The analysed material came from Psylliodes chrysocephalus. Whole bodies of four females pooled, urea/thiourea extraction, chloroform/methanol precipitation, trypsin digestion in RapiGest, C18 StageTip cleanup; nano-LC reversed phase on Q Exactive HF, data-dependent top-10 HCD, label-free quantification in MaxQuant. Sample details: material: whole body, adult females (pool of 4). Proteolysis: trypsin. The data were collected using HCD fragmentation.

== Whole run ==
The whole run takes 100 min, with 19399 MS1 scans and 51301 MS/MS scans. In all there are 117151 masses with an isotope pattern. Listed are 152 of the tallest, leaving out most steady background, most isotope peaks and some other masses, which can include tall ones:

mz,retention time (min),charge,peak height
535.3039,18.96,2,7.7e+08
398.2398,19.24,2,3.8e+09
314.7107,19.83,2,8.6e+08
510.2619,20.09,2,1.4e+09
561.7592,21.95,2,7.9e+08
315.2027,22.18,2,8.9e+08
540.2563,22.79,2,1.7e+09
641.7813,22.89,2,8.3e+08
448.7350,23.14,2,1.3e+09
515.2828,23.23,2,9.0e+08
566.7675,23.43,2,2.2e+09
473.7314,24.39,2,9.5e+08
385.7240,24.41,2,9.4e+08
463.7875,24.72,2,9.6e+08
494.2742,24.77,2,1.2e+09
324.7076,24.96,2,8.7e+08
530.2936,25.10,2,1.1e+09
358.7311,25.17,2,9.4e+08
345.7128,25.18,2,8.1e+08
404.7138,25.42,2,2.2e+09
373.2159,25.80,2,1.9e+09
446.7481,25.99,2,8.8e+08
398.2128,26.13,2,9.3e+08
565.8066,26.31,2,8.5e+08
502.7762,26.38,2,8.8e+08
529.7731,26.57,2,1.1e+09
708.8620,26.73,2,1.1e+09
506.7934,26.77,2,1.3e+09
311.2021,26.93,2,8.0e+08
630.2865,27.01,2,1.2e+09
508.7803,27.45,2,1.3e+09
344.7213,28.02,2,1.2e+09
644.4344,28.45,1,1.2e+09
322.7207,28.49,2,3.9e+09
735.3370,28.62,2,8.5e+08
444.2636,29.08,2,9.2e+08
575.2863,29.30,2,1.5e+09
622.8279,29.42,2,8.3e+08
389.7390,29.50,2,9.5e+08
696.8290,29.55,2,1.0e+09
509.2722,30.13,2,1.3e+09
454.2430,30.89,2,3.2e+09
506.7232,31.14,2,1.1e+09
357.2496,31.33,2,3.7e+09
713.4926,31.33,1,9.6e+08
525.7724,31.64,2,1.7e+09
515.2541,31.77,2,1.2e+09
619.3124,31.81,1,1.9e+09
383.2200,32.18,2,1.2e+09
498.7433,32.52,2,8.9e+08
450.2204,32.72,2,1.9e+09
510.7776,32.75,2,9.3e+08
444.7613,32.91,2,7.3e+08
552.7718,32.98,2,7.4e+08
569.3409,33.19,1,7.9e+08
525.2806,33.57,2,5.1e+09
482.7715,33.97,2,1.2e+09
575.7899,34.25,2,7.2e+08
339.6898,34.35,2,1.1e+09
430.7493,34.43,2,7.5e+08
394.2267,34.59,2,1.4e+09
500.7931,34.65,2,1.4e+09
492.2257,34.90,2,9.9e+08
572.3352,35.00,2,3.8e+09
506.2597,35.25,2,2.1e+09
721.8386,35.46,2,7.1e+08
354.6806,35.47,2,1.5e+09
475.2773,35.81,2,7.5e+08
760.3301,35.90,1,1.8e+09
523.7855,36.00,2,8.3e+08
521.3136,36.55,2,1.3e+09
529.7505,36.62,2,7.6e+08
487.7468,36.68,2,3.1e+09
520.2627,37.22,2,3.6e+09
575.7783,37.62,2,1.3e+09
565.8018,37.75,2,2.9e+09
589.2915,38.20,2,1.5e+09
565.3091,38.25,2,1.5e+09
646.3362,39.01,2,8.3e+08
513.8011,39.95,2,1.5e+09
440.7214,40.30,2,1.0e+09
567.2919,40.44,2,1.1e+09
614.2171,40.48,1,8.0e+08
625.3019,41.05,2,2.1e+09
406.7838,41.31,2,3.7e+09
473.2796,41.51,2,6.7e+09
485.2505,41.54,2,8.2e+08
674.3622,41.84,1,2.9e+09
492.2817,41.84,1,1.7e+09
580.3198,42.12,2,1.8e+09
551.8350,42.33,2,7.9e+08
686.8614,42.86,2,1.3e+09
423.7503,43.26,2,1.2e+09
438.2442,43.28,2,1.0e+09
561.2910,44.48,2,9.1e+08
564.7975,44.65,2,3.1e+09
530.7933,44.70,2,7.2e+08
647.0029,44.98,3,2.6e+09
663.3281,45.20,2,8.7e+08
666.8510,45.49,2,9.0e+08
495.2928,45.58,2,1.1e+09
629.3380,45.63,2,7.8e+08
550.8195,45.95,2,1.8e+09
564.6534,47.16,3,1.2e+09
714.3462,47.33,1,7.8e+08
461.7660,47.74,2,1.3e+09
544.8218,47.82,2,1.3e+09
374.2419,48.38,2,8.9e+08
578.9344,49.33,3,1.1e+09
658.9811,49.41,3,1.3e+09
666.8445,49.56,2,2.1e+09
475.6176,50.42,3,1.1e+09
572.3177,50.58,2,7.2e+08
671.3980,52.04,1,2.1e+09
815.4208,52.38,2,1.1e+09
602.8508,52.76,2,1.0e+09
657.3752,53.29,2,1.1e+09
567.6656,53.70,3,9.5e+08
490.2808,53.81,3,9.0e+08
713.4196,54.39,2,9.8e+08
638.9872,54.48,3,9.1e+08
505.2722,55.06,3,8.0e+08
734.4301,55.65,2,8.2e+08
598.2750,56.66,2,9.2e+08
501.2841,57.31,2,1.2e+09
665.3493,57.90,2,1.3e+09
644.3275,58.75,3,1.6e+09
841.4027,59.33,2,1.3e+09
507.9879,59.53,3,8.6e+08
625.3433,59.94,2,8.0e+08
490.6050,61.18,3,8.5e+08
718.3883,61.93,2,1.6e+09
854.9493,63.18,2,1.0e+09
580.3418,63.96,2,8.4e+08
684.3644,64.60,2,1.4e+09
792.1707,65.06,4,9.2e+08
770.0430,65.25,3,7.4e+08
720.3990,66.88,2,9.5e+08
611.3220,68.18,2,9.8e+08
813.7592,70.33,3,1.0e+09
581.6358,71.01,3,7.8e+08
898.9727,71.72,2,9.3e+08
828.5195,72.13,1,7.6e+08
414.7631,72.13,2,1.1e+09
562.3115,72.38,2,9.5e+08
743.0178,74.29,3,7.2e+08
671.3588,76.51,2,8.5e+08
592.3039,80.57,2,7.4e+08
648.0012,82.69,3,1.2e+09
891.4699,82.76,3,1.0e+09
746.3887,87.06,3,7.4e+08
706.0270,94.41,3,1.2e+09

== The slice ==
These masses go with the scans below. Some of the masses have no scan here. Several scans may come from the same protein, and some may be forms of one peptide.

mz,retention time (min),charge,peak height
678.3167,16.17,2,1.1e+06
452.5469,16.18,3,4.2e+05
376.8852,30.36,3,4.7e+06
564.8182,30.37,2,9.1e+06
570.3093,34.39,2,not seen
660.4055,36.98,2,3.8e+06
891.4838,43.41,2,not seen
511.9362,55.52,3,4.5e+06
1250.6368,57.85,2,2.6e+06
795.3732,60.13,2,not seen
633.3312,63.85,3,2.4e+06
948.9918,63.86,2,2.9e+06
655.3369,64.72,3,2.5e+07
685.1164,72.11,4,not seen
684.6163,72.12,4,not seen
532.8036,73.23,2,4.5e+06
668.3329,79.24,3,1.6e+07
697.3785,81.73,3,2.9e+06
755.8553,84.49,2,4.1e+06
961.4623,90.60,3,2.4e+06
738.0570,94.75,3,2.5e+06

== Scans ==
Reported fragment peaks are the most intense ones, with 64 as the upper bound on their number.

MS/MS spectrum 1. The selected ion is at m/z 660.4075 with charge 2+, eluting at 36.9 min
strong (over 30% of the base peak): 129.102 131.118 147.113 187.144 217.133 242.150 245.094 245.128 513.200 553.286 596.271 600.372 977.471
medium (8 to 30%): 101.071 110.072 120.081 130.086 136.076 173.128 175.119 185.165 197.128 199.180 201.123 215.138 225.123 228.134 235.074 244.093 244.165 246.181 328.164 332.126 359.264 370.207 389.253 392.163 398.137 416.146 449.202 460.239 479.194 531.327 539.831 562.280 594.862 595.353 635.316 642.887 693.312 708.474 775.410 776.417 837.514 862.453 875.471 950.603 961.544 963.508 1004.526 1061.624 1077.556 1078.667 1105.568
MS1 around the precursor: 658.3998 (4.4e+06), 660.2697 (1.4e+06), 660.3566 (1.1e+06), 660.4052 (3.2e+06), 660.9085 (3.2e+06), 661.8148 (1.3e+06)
Explained peaks:
| m/z | ion |
|---|---|
| 147.113 | y1+ |
| 246.181 | y2+ |
| 359.264 | y3+ |
| 708.474 | y6+ |
| 837.514 | y7+ |
| 950.603 | y8+ |
| 1078.667 | y9+ |
| 539.831 | y9++ |
| 242.150 | b2+ |
| 370.207 | b3+ |
| 961.544 | b8+ |
| 129.102 | y1-H2O+ |
| 130.086 | y1-NH3+ |
| 1061.624 | y9-NH3+ |
| 594.862 | y10-H2O++ |
| 595.353 | y10-NH3++ |
| 225.123 | b2-NH3+ |
| 101.071 | imm(Q) |
| 110.072 | imm(H) |
Peptide call: LQQLEHLVLVK
Probability correct: 0.99
Also possible: none

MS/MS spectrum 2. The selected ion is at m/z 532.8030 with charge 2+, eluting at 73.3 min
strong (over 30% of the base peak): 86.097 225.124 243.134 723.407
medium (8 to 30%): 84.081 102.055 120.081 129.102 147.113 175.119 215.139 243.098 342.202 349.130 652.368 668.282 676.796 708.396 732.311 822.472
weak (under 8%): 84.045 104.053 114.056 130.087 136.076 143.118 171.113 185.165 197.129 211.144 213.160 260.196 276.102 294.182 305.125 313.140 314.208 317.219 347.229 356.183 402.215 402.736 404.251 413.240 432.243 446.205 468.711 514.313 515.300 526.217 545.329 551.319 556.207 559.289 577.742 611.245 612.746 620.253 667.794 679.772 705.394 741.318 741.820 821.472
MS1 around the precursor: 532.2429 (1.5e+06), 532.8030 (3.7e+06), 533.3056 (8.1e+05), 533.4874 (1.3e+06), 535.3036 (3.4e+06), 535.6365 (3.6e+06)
Explained peaks:
| m/z | ion |
|---|---|
| 147.113 | y1+ |
| 260.196 | y2+ |
| 347.229 | y3+ |
| 404.251 | y4+ |
| 551.319 | y5+ |
| 652.368 | y6+ |
| 723.407 | y7+ |
| 822.472 | y8+ |
| 243.134 | b2+ |
| 342.202 | b3+ |
| 413.240 | b4+ |
| 129.102 | y1-H2O+ |
| 130.087 | y1-NH3+ |
| 705.394 | y7-H2O+ |
| 402.736 | y8-H2O++ |
| 225.124 | b2-H2O+ |
| 102.055 | a1+ |
| 215.139 | a2+ |
| 314.208 | a3+ |
| 143.118 | VA-CO internal |
| 171.113 | VA internal |
| 185.165 | LV-CO internal |
| 213.160 | LV internal |
| 84.081 | imm(K-NH3) |
| 86.097 | imm(L/I) |
| 120.081 | imm(F) |
Peptide call: [Acetyl]-SLVATFGSIK
Probability correct: 0.99
Also possible: none

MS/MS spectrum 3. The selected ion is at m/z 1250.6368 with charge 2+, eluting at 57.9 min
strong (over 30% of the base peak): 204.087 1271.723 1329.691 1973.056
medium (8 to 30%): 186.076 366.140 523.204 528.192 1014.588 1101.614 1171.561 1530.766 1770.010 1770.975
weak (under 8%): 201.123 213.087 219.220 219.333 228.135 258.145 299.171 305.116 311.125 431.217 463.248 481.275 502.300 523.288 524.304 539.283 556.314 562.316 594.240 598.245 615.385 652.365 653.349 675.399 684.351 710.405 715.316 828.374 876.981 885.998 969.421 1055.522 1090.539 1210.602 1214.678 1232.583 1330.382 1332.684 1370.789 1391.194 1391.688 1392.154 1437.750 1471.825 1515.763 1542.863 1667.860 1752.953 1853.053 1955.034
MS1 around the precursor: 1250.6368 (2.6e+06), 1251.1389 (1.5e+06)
Explained peaks:
| m/z | ion |
|---|---|
| 463.248 | y5+ |
| 562.316 | y6+ |
| 675.399 | y7+ |
| 1014.588 | y10+ |
| 1101.614 | y11+ |
| 1214.678 | y12+ |
| 1271.723 | y13+ |
| 1370.789 | y14+ |
| 1471.825 | y15+ |
| 1542.863 | y16+ |
| 228.135 | b2+ |
| 299.171 | b3+ |
| 556.314 | b6+ |
| 481.275 | b5-H2O+ |
| 539.283 | b6-NH3+ |
| 652.365 | b7-NH3+ |
| 186.076 | ox HexNAc-H2O |
| 204.087 | ox HexNAc |
| 366.140 | ox HexHexNAc |
| 528.192 | ox Hex2HexNAc |
| 1770.010 | Y0+ |
| 1973.056 | Y1+ |
| 201.123 | TV internal |
| 258.145 | TVG internal |
Peptide call: IN[Glycan:HexNAc2Hex2]ATVGISPEILVASGTK
Probability correct: 0.90
Also possible: none

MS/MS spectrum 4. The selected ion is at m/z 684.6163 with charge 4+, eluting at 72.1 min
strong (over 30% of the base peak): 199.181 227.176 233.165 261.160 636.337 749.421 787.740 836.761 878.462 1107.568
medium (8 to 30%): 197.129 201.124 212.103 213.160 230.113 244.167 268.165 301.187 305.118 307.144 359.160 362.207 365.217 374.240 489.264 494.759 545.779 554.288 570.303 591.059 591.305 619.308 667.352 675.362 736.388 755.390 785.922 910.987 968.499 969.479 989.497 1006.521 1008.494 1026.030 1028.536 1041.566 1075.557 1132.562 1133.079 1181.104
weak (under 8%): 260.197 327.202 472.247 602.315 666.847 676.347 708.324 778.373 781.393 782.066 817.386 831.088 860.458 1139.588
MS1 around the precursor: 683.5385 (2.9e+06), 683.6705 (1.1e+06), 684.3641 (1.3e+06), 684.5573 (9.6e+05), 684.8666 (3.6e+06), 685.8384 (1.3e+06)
Explained peaks:
| m/z | ion |
|---|---|
| 307.144 | y2+ |
| 736.388 | y11++ |
| 785.922 | y12++ |
| 910.987 | y14++ |
| 968.499 | y15++ |
| 1026.030 | y16++ |
| 1075.557 | y17++ |
| 1132.562 | y18++ |
| 755.390 | y18+++ |
| 1181.104 | y19++ |
| 787.740 | y19+++ |
| 591.059 | y19++++ |
| 836.761 | y20+++ |
| 227.176 | b2+ |
| 374.240 | b3+ |
| 1028.536 | b17-NH3++ |
| 199.181 | a2+ |
| 591.305 | y19++++ M+1 |
Peptide call: ILFPNVDDHIVLQWERPELLC[Carbamidomethyl]K as its M+1 isotope
Probability correct: 0.90
Also possible: none

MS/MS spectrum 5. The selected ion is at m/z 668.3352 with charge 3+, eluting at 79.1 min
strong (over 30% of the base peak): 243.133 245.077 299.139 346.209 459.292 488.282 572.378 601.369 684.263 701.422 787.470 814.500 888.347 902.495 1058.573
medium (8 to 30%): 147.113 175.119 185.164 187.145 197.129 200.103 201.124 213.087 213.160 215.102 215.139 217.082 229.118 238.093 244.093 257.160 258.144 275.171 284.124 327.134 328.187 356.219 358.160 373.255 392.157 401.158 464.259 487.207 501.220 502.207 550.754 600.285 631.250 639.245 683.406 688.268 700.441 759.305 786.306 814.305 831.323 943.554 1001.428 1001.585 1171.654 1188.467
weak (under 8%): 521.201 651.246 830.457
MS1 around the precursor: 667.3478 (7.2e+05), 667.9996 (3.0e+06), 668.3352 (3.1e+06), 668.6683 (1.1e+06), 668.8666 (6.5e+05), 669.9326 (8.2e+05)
Explained peaks: no ion series assigned
Peptide call: no reliable match

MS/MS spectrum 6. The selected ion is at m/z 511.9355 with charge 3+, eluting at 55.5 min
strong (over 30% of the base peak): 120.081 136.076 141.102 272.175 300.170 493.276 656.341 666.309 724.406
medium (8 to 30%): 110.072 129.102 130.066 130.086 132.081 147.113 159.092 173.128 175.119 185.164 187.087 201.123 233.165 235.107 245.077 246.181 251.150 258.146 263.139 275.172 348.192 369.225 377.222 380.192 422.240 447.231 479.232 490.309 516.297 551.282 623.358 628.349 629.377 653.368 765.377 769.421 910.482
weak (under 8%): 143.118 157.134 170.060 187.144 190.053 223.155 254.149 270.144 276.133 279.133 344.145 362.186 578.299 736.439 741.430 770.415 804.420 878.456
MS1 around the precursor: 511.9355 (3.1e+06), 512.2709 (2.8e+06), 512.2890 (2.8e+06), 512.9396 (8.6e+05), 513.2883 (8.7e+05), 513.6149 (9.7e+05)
Explained peaks:
| m/z | ion |
|---|---|
| 147.113 | y1+ |
| 275.172 | y2+ |
| 422.240 | y3+ |
| 551.282 | y4+ |
| 666.309 | y5+ |
| 765.377 | y6+ |
| 878.456 | y7+ |
| 251.150 | b2+ |
| 380.192 | b3+ |
| 493.276 | b4+ |
| 656.341 | b5+ |
| 769.421 | b6+ |
| 129.102 | y1-H2O+ |
| 130.086 | y1-NH3+ |
| 258.146 | y2-NH3+ |
| 362.186 | b3-H2O+ |
| 223.155 | a2+ |
| 628.349 | a5+ |
| 741.430 | a6+ |
| 344.145 | VDE internal |
| 110.072 | imm(H) |
| 120.081 | imm(F) |
| 136.076 | imm(Y) |
Peptide call: HLELYLVDEFQK
Probability correct: 0.99
Also possible: none

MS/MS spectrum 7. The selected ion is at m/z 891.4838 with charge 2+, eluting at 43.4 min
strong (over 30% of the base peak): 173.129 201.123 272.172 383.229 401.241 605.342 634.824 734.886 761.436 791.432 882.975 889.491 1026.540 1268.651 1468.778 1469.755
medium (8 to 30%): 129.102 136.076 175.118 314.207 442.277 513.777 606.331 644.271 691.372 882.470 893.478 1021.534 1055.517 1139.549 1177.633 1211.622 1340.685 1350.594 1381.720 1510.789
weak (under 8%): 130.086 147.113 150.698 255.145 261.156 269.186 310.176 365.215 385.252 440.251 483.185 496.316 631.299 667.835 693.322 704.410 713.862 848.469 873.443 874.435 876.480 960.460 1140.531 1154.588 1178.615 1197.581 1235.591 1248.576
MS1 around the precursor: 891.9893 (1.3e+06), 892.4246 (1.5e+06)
Explained peaks:
| m/z | ion |
|---|---|
| 175.118 | y1+ |
| 272.172 | y2+ |
| 385.252 | y3+ |
| 442.277 | y4+ |
| 605.342 | y5+ |
| 704.410 | y6+ |
| 761.436 | y7+ |
| 889.491 | y8+ |
| 1026.540 | y9+ |
| 513.777 | y9++ |
| 1154.588 | y10+ |
| 1211.622 | y11+ |
| 1268.651 | y12+ |
| 634.824 | y12++ |
| 1381.720 | y13+ |
| 691.372 | y13++ |
| 1468.778 | y14+ |
| 734.886 | y14++ |
| 791.432 | y15++ |
| 201.123 | b2+ |
| 314.207 | b3+ |
| 401.241 | b4+ |
| 893.478 | b9+ |
| 1021.534 | b10+ |
| 1177.633 | b12+ |
| 1340.685 | b13+ |
| 1510.789 | b15+ |
| 255.145 | y2-NH3+ |
| 383.229 | b4-H2O+ |
| 496.316 | b5-H2O+ |
| 173.129 | a2+ |
| 882.470 | precursor-H2O++ |
| 882.975 | precursor-NH3++ |
| 136.076 | imm(Y) |
Peptide call: SLISLGGQHQGVYGLPR
Probability correct: 0.99
Also possible: none

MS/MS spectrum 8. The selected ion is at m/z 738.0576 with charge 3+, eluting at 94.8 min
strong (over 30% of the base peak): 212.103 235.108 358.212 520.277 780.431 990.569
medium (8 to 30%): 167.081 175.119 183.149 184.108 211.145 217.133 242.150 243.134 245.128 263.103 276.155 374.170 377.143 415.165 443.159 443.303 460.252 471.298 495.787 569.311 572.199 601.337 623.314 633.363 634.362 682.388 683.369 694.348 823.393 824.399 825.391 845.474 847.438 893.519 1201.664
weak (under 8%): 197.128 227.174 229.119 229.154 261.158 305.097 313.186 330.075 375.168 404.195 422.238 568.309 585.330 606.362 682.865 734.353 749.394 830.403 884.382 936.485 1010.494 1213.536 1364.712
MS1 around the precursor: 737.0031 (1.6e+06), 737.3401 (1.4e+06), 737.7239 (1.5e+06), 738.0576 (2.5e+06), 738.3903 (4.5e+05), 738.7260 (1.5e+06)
Explained peaks:
| m/z | ion |
|---|---|
| 276.155 | y2+ |
| 520.277 | y4+ |
| 633.363 | y5+ |
| 780.431 | y6+ |
| 893.519 | y7+ |
| 990.569 | y8+ |
| 495.787 | y8++ |
| 1201.664 | y10+ |
| 601.337 | y10++ |
| 1364.712 | y11+ |
| 682.865 | y11++ |
| 263.103 | b2+ |
| 377.143 | b3+ |
| 734.353 | b6+ |
| 847.438 | b7+ |
| 1010.494 | b8+ |
| 830.403 | b7-NH3+ |
| 235.108 | a2+ |
| 183.149 | PI-CO internal |
| 184.108 | NP-CO internal |
| 211.145 | PI internal |
| 212.103 | NP internal |
| 217.133 | PF-CO internal |
| 227.174 | LL internal |
| 245.128 | PF internal |
| 261.158 | FL internal |
| 358.212 | PFL internal |
| 374.170 | PFE internal |
| 375.168 | YPN internal |
| 422.238 | PNPI internal |
| 471.298 | PFLL internal |
| 569.311 | PNPIF internal |
| 634.362 | PFLLY internal |
| 683.369 | y11++ M+1 |
Peptide call: DFNPFLLYPNPIFIPFEK as its M+1 isotope
Probability correct: 0.99
Also possible: none

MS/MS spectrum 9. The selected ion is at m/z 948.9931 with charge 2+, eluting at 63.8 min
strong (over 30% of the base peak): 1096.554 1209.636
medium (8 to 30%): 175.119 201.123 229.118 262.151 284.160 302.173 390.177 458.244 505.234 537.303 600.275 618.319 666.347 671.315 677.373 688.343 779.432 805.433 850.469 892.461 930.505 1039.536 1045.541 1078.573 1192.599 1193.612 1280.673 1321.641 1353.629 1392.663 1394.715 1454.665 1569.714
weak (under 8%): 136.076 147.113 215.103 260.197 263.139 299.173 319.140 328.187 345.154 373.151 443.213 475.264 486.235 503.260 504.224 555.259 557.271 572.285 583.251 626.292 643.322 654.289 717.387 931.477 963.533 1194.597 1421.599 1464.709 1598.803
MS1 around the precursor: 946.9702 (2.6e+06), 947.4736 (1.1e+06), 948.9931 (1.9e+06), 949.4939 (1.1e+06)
Explained peaks:
| m/z | ion |
|---|---|
| 175.119 | y1+ |
| 677.373 | y6+ |
| 805.433 | y7+ |
| 892.461 | y8+ |
| 1039.536 | y9+ |
| 1096.554 | y10+ |
| 1209.636 | y11+ |
| 1280.673 | y12+ |
| 1394.715 | y13+ |
| 1598.803 | y15+ |
| 299.173 | b3+ |
| 503.260 | b5+ |
| 688.343 | b7+ |
| 1192.599 | y11-NH3+ |
| 486.235 | b5-NH3+ |
| 600.275 | b6-NH3+ |
| 671.315 | b7-NH3+ |
| 475.264 | a5+ |
| 319.140 | NGF internal |
| 390.177 | ANGF internal |
| 1193.612 | y11-NH3+ M+1 |
Peptide call: LANGFNAIGFSQGGQFLR
Probability correct: 0.99
Also possible: none

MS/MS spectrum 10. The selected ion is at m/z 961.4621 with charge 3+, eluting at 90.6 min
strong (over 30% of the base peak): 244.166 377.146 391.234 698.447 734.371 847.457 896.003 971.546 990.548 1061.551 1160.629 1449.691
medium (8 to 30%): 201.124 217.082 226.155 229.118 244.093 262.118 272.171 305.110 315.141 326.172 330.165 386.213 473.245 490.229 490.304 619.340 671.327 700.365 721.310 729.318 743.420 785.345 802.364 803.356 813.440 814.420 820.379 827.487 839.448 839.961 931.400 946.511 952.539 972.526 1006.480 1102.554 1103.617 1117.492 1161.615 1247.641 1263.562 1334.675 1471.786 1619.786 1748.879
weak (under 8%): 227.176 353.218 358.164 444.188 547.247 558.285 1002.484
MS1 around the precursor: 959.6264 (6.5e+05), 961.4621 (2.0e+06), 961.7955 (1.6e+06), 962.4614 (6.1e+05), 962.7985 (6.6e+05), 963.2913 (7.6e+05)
Explained peaks:
| m/z | ion |
|---|---|
| 244.166 | y2+ |
| 391.234 | y3+ |
| 490.304 | y4+ |
| 619.340 | y5+ |
| 734.371 | y6+ |
| 847.457 | y7+ |
| 946.511 | y8+ |
| 1061.551 | y9+ |
| 1160.629 | y10+ |
| 1247.641 | y11+ |
| 1334.675 | y12+ |
| 1449.691 | y13+ |
| 1619.786 | y15+ |
| 1748.879 | y16+ |
| 262.118 | b2+ |
| 377.146 | b3+ |
| 490.229 | b4+ |
| 547.247 | b5+ |
| 721.310 | b7+ |
| 820.379 | b8+ |
| 1006.480 | b9+ |
| 1263.562 | b11+ |
| 226.155 | y2-H2O+ |
| 802.364 | b8-H2O+ |
| 803.356 | b8-NH3+ |
| 1117.492 | b10-NH3+ |
| 201.124 | DL-CO internal |
| 229.118 | DL internal |
| 444.188 | WQE internal |
Peptide call: FNDLGSSVWQEGLDSSVDVLDEVFPK
Probability correct: 0.99
Also possible: none

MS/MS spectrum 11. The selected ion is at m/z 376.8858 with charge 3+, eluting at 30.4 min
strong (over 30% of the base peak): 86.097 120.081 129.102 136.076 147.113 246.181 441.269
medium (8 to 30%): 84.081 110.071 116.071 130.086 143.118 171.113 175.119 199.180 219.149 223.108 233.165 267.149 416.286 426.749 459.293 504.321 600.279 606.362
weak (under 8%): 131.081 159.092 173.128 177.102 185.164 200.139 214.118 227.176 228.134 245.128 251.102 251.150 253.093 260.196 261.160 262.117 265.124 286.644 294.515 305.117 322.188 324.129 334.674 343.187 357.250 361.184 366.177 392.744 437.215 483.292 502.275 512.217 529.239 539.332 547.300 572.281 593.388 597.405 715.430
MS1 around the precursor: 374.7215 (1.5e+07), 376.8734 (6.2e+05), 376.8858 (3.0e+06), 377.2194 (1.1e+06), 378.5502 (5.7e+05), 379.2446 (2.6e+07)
Explained peaks:
| m/z | ion |
|---|---|
| 147.113 | y1+ |
| 246.181 | y2+ |
| 416.286 | y4+ |
| 715.430 | y7+ |
| 426.749 | y8++ |
| 483.292 | y9++ |
| 529.239 | b4+ |
| 265.124 | b4++ |
| 600.279 | b5+ |
| 129.102 | y1-H2O+ |
| 130.086 | y1-NH3+ |
| 572.281 | a5+ |
| 324.129 | HDA internal |
| 366.177 | LHD internal |
| 437.215 | LHDA internal |
| 84.081 | imm(K-NH3) |
| 86.097 | imm(L/I) |
| 110.071 | imm(H) |
| 136.076 | imm(Y) |
Peptide call: YLHDALGIVK
Probability correct: 0.99
Also possible: none

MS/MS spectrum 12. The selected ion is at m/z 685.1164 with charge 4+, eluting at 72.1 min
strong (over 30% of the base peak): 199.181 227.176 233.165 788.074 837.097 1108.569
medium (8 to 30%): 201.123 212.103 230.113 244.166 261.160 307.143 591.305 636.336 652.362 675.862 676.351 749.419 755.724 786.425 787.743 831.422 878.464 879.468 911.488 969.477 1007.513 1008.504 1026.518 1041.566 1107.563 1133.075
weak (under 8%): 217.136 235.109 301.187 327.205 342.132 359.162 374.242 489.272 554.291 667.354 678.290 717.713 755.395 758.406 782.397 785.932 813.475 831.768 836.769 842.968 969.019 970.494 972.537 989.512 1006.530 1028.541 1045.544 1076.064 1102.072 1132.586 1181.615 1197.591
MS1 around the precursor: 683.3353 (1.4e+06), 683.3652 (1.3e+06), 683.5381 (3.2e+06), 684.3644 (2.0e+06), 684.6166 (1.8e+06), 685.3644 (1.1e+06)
Explained peaks: no ion series assigned
Peptide call: no reliable match

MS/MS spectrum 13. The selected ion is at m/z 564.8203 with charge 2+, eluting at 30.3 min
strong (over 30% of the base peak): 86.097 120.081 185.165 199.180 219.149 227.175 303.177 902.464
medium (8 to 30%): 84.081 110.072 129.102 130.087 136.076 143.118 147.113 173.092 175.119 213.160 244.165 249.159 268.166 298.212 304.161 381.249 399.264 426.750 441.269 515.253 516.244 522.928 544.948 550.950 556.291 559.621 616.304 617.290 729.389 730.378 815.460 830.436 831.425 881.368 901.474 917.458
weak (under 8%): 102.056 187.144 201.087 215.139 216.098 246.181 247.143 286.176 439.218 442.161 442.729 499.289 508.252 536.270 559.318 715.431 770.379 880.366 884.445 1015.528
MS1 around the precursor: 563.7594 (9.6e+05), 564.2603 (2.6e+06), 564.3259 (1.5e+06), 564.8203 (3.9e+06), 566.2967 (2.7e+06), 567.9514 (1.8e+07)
The same neutral mass as scan 11, in a different charge state and at about the same time. Shared peaks include that scan's y1+, y2+, y7+ and y8++.
Explained peaks:
| m/z | ion |
|---|---|
| 147.113 | y1+ |
| 246.181 | y2+ |
| 715.431 | y7+ |
| 426.750 | y8++ |
| 770.379 | b7+ |
| 129.102 | y1-H2O+ |
| 130.087 | y1-NH3+ |
| 399.264 | y4-NH3+ |
| 249.159 | a2+ |
| 84.081 | imm(K-NH3) |
| 86.097 | imm(L/I) |
| 110.072 | imm(H) |
| 136.076 | imm(Y) |
Peptide call: YLHDALGIVK
Probability correct: 0.90
Also possible: none

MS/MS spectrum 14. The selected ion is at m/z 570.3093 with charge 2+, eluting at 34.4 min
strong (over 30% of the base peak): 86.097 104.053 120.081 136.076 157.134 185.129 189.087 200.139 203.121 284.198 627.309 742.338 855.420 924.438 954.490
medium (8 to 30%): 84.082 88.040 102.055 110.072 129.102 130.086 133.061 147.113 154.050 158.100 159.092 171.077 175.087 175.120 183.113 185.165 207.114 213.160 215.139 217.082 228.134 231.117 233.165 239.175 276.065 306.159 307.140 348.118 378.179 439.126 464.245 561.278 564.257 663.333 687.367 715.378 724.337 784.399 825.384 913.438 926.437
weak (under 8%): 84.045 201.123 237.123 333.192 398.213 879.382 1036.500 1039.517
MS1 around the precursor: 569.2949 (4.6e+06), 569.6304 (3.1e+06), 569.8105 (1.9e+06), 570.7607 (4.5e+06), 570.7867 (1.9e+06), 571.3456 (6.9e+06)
Explained peaks:
| m/z | ion |
|---|---|
| 175.120 | y1+ |
| 464.245 | y4+ |
| 627.309 | y5+ |
| 742.338 | y6+ |
| 855.420 | y7+ |
| 954.490 | y8+ |
| 185.129 | b2+ |
| 284.198 | b3+ |
| 157.134 | a2+ |
| 86.097 | imm(L/I) |
| 88.040 | imm(D) |
| 136.076 | imm(Y) |
Peptide call: ALVIDYTTSR as its M+1 isotope
Probability correct: 0.99
Also possible: none

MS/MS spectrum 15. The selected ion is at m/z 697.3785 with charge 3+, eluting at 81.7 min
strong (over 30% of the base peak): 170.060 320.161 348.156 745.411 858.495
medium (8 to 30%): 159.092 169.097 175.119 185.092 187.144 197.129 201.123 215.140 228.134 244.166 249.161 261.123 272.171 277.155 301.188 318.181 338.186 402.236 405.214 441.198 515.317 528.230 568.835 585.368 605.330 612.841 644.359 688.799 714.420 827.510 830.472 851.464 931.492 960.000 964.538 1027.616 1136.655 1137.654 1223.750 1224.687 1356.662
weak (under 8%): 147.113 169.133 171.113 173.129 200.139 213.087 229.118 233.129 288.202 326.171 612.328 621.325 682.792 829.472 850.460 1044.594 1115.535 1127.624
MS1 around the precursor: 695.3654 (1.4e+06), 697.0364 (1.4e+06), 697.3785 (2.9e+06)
Explained peaks:
| m/z | ion |
|---|---|
| 147.113 | y1+ |
| 244.166 | y2+ |
| 301.188 | y3+ |
| 402.236 | y4+ |
| 515.317 | y5+ |
| 644.359 | y6+ |
| 745.411 | y7+ |
| 858.495 | y8+ |
| 1044.594 | y10+ |
| 277.155 | b2+ |
| 405.214 | b3+ |
| 605.330 | b5+ |
| 1115.535 | b10-NH3+ |
| 249.161 | a2+ |
| 326.171 | PDL internal |
| 441.198 | PDLD internal |
| 528.230 | PDLDS internal |
Peptide call: LYQLSPDLDSVITEITGPK as its M+1 isotope
Probability correct: 0.99
Also possible: none

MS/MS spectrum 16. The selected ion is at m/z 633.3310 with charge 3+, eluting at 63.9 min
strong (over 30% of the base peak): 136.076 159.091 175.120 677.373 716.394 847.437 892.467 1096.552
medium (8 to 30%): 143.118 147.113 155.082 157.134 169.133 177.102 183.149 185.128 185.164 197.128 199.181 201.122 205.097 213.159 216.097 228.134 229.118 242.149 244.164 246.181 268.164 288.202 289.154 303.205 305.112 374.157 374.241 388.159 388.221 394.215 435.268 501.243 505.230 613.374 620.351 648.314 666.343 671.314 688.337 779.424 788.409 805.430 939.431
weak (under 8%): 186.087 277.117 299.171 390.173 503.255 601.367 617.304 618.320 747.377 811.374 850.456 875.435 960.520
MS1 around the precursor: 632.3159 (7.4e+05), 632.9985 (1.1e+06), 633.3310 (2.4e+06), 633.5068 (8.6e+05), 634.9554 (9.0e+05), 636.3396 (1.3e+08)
Explained peaks:
| m/z | ion |
|---|---|
| 175.120 | y1+ |
| 288.202 | y2+ |
| 435.268 | y3+ |
| 620.351 | y5+ |
| 677.373 | y6+ |
| 805.430 | y7+ |
| 892.467 | y8+ |
| 1096.552 | y10+ |
| 185.128 | b2+ |
| 299.171 | b3+ |
| 503.255 | b5+ |
| 617.304 | b6+ |
| 688.337 | b7+ |
| 788.409 | y7-NH3+ |
| 875.435 | y8-NH3+ |
| 671.314 | b7-NH3+ |
| 157.134 | a2+ |
| 242.149 | AIG internal |
Peptide call: LANGFNAIGFSQGGQFLR as its M+1 isotope
Probability correct: 0.99
Also possible: none

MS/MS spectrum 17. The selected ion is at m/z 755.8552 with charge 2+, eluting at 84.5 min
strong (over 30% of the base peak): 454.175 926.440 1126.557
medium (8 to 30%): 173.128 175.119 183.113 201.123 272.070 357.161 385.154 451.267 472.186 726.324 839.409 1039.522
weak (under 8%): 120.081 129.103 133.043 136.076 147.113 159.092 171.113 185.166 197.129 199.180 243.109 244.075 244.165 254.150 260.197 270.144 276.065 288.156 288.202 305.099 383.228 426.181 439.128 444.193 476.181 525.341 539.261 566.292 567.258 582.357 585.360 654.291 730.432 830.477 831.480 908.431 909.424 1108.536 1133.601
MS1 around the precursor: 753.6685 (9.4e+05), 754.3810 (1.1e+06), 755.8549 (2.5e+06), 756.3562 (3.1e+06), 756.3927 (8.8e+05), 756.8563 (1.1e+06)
Explained peaks:
| m/z | ion |
|---|---|
| 175.119 | y1+ |
| 288.202 | y2+ |
| 451.267 | y3+ |
| 566.292 | y4+ |
| 726.324 | y5+ |
| 839.409 | y6+ |
| 926.440 | y7+ |
| 1039.522 | y8+ |
| 1126.557 | y9+ |
| 272.070 | b3+ |
| 385.154 | b4+ |
| 472.186 | b5+ |
| 908.431 | y7-H2O+ |
| 1108.536 | y9-H2O+ |
| 454.175 | b5-H2O+ |
| 567.258 | b6-H2O+ |
| 654.291 | b7-H2O+ |
| 244.075 | a3+ |
| 357.161 | a4+ |
| 444.193 | a5+ |
| 173.128 | LS-CO internal |
| 183.113 | LS-H2O internal |
| 201.123 | LS internal |
| 270.144 | SIS-H2O internal |
| 276.065 | C[Carbamidomethyl]D internal |
| 288.156 | SIS internal |
| 439.128 | C[Carbamidomethyl]DY internal |
| 476.181 | SLC[Carbamidomethyl]D internal |
| 133.043 | imm(C(cam)) |
| 136.076 | imm(Y) |
Peptide call: C[Pyro-carbamidomethyl]GALSISLC[Carbamidomethyl]DYLR
Probability correct: 0.70
Also possible: none

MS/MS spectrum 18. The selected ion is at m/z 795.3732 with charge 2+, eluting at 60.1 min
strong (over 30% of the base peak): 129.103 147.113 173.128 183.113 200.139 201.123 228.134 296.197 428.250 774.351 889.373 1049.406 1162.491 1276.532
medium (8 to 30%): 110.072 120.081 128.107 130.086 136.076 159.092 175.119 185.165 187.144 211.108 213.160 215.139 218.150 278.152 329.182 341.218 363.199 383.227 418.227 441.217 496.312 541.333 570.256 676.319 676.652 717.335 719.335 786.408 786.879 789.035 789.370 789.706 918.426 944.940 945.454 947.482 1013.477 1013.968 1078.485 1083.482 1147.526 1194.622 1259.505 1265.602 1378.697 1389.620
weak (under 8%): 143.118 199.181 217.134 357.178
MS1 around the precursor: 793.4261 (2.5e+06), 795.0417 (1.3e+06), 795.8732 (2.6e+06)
Explained peaks:
| m/z | ion |
|---|---|
| 147.113 | y1+ |
| 278.152 | y2+ |
| 441.217 | y3+ |
| 570.256 | y4+ |
| 717.335 | y5+ |
| 774.351 | y6+ |
| 889.373 | y7+ |
| 1049.406 | y8+ |
| 1162.491 | y9+ |
| 1276.532 | y10+ |
| 1389.620 | y11+ |
| 201.123 | b2+ |
| 428.250 | b4+ |
| 541.333 | b5+ |
| 129.103 | y1-H2O+ |
| 130.086 | y1-NH3+ |
| 1259.505 | y10-NH3+ |
| 183.113 | b2-H2O+ |
| 296.197 | b3-H2O+ |
| 173.128 | a2+ |
| 187.144 | TL-CO internal |
| 200.139 | LN-CO internal |
| 215.139 | TL internal |
| 228.134 | LN internal |
| 329.182 | TLN internal |
| 341.218 | LNI internal |
| 120.081 | imm(F) |
| 136.076 | imm(Y) |
Peptide call: VTLNIC[Carbamidomethyl]DGFEYMK
Probability correct: 0.99
Also possible: none

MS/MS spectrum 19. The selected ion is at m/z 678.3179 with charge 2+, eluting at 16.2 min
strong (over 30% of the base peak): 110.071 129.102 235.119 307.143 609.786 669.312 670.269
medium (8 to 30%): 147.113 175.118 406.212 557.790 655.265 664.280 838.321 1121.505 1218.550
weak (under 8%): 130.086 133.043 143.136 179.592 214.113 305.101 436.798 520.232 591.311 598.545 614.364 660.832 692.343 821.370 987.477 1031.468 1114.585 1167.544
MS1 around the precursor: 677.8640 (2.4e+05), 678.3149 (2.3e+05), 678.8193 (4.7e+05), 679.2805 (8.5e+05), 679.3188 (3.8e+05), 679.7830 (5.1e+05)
Explained peaks:
| m/z | ion |
|---|---|
| 147.113 | y1+ |
| 307.143 | y2+ |
| 406.212 | y3+ |
| 1121.505 | y9+ |
| 609.786 | y10++ |
| 235.119 | b2+ |
| 692.343 | b6+ |
| 821.370 | b7+ |
| 129.102 | y1-H2O+ |
| 130.086 | y1-NH3+ |
| 1031.468 | b9-H2O+ |
| 669.312 | precursor-H2O++ |
| 110.071 | imm(H) |
| 133.043 | imm(C(cam)) |
Peptide call: HPSEQIEEVC[Carbamidomethyl]K
Probability correct: 0.99
Also possible: none

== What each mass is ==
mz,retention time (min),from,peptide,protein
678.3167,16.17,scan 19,HPSEQIEEVC[Carbamidomethyl]K,Palmitoyl-protein thioesterase 1 (A0A9P0CUP5)
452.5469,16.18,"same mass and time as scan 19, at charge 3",HPSEQIEEVC[Carbamidomethyl]K,Palmitoyl-protein thioesterase 1 (A0A9P0CUP5)
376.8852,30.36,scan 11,YLHDALGIVK,Vacuolar protein sorting-associated protein 35 (A0A9P0GF31)
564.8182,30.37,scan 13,YLHDALGIVK,Vacuolar protein sorting-associated protein 35 (A0A9P0GF31)
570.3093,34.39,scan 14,ALVIDYTTSR as its M+1 isotope,Sema domain-containing protein (A0A9P0G8B1)
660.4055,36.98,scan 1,LQQLEHLVLVK,Palmitoyl-protein thioesterase 1 (A0A9P0CUP5)
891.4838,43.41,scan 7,SLISLGGQHQGVYGLPR,Palmitoyl-protein thioesterase 1 (A0A9P0CUP5)
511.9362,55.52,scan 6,HLELYLVDEFQK,Vacuolar protein sorting-associated protein 35 (A0A9P0GF31)
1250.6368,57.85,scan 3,IN[Glycan:HexNAc2Hex2]ATVGISPEILVASGTK,a variant or close relative of Sema domain-containing protein (A0A9P0G8B1)
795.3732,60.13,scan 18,VTLNIC[Carbamidomethyl]DGFEYMK,Spermidine synthase (A0A9P0GBG0)
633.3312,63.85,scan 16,LANGFNAIGFSQGGQFLR as its M+1 isotope,Palmitoyl-protein thioesterase 1 (A0A9P0CUP5)
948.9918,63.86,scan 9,LANGFNAIGFSQGGQFLR,Palmitoyl-protein thioesterase 1 (A0A9P0CUP5)
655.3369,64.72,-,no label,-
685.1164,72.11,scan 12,no label,-
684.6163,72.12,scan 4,ILFPNVDDHIVLQWERPELLC[Carbamidomethyl]K as its M+1 isotope,Sema domain-containing protein (A0A9P0G8B1)
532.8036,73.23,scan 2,[Acetyl]-SLVATFGSIK,inx
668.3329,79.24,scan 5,no label,-
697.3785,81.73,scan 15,LYQLSPDLDSVITEITGPK as its M+1 isotope,Sema domain-containing protein (A0A9P0G8B1)
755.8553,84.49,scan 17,C[Pyro-carbamidomethyl]GALSISLC[Carbamidomethyl]DYLR (uncertain),"Palmitoyl-protein thioesterase 1 (A0A9P0CUP5), if the peptide is right"
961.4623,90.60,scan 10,FNDLGSSVWQEGLDSSVDVLDEVFPK,inx
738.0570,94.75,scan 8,DFNPFLLYPNPIFIPFEK as its M+1 isotope,Sema domain-containing protein (A0A9P0G8B1)

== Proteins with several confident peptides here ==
- Scans 1, 7, 9, 16 and 19: 4 peptides of Palmitoyl-protein thioesterase 1 (PSYICH_LOCUS6217, A0A9P0CUP5). These scans cover residues 79-89, 97-114, 127-143 and 211-221 of its 302 residues. Scan 17 may belong here too.
- Scans 2 and 10: 2 peptides of Innexin (inx, A0A9P0D474). These scans cover residues 2-11 and 245-270 of its 414 residues.
- Scans 3, 4, 8, 14 and 15: 5 peptides of Sema domain-containing protein (PSYICH_LOCUS4639, A0A9P0G8B1) or of its close relatives.
- Scans 6, 11 and 13: 2 peptides of Vacuolar protein sorting-associated protein 35 (PSYICH_LOCUS8854, A0A9P0GF31). These scans cover residues 17-26 and 78-89 of its 819 residues.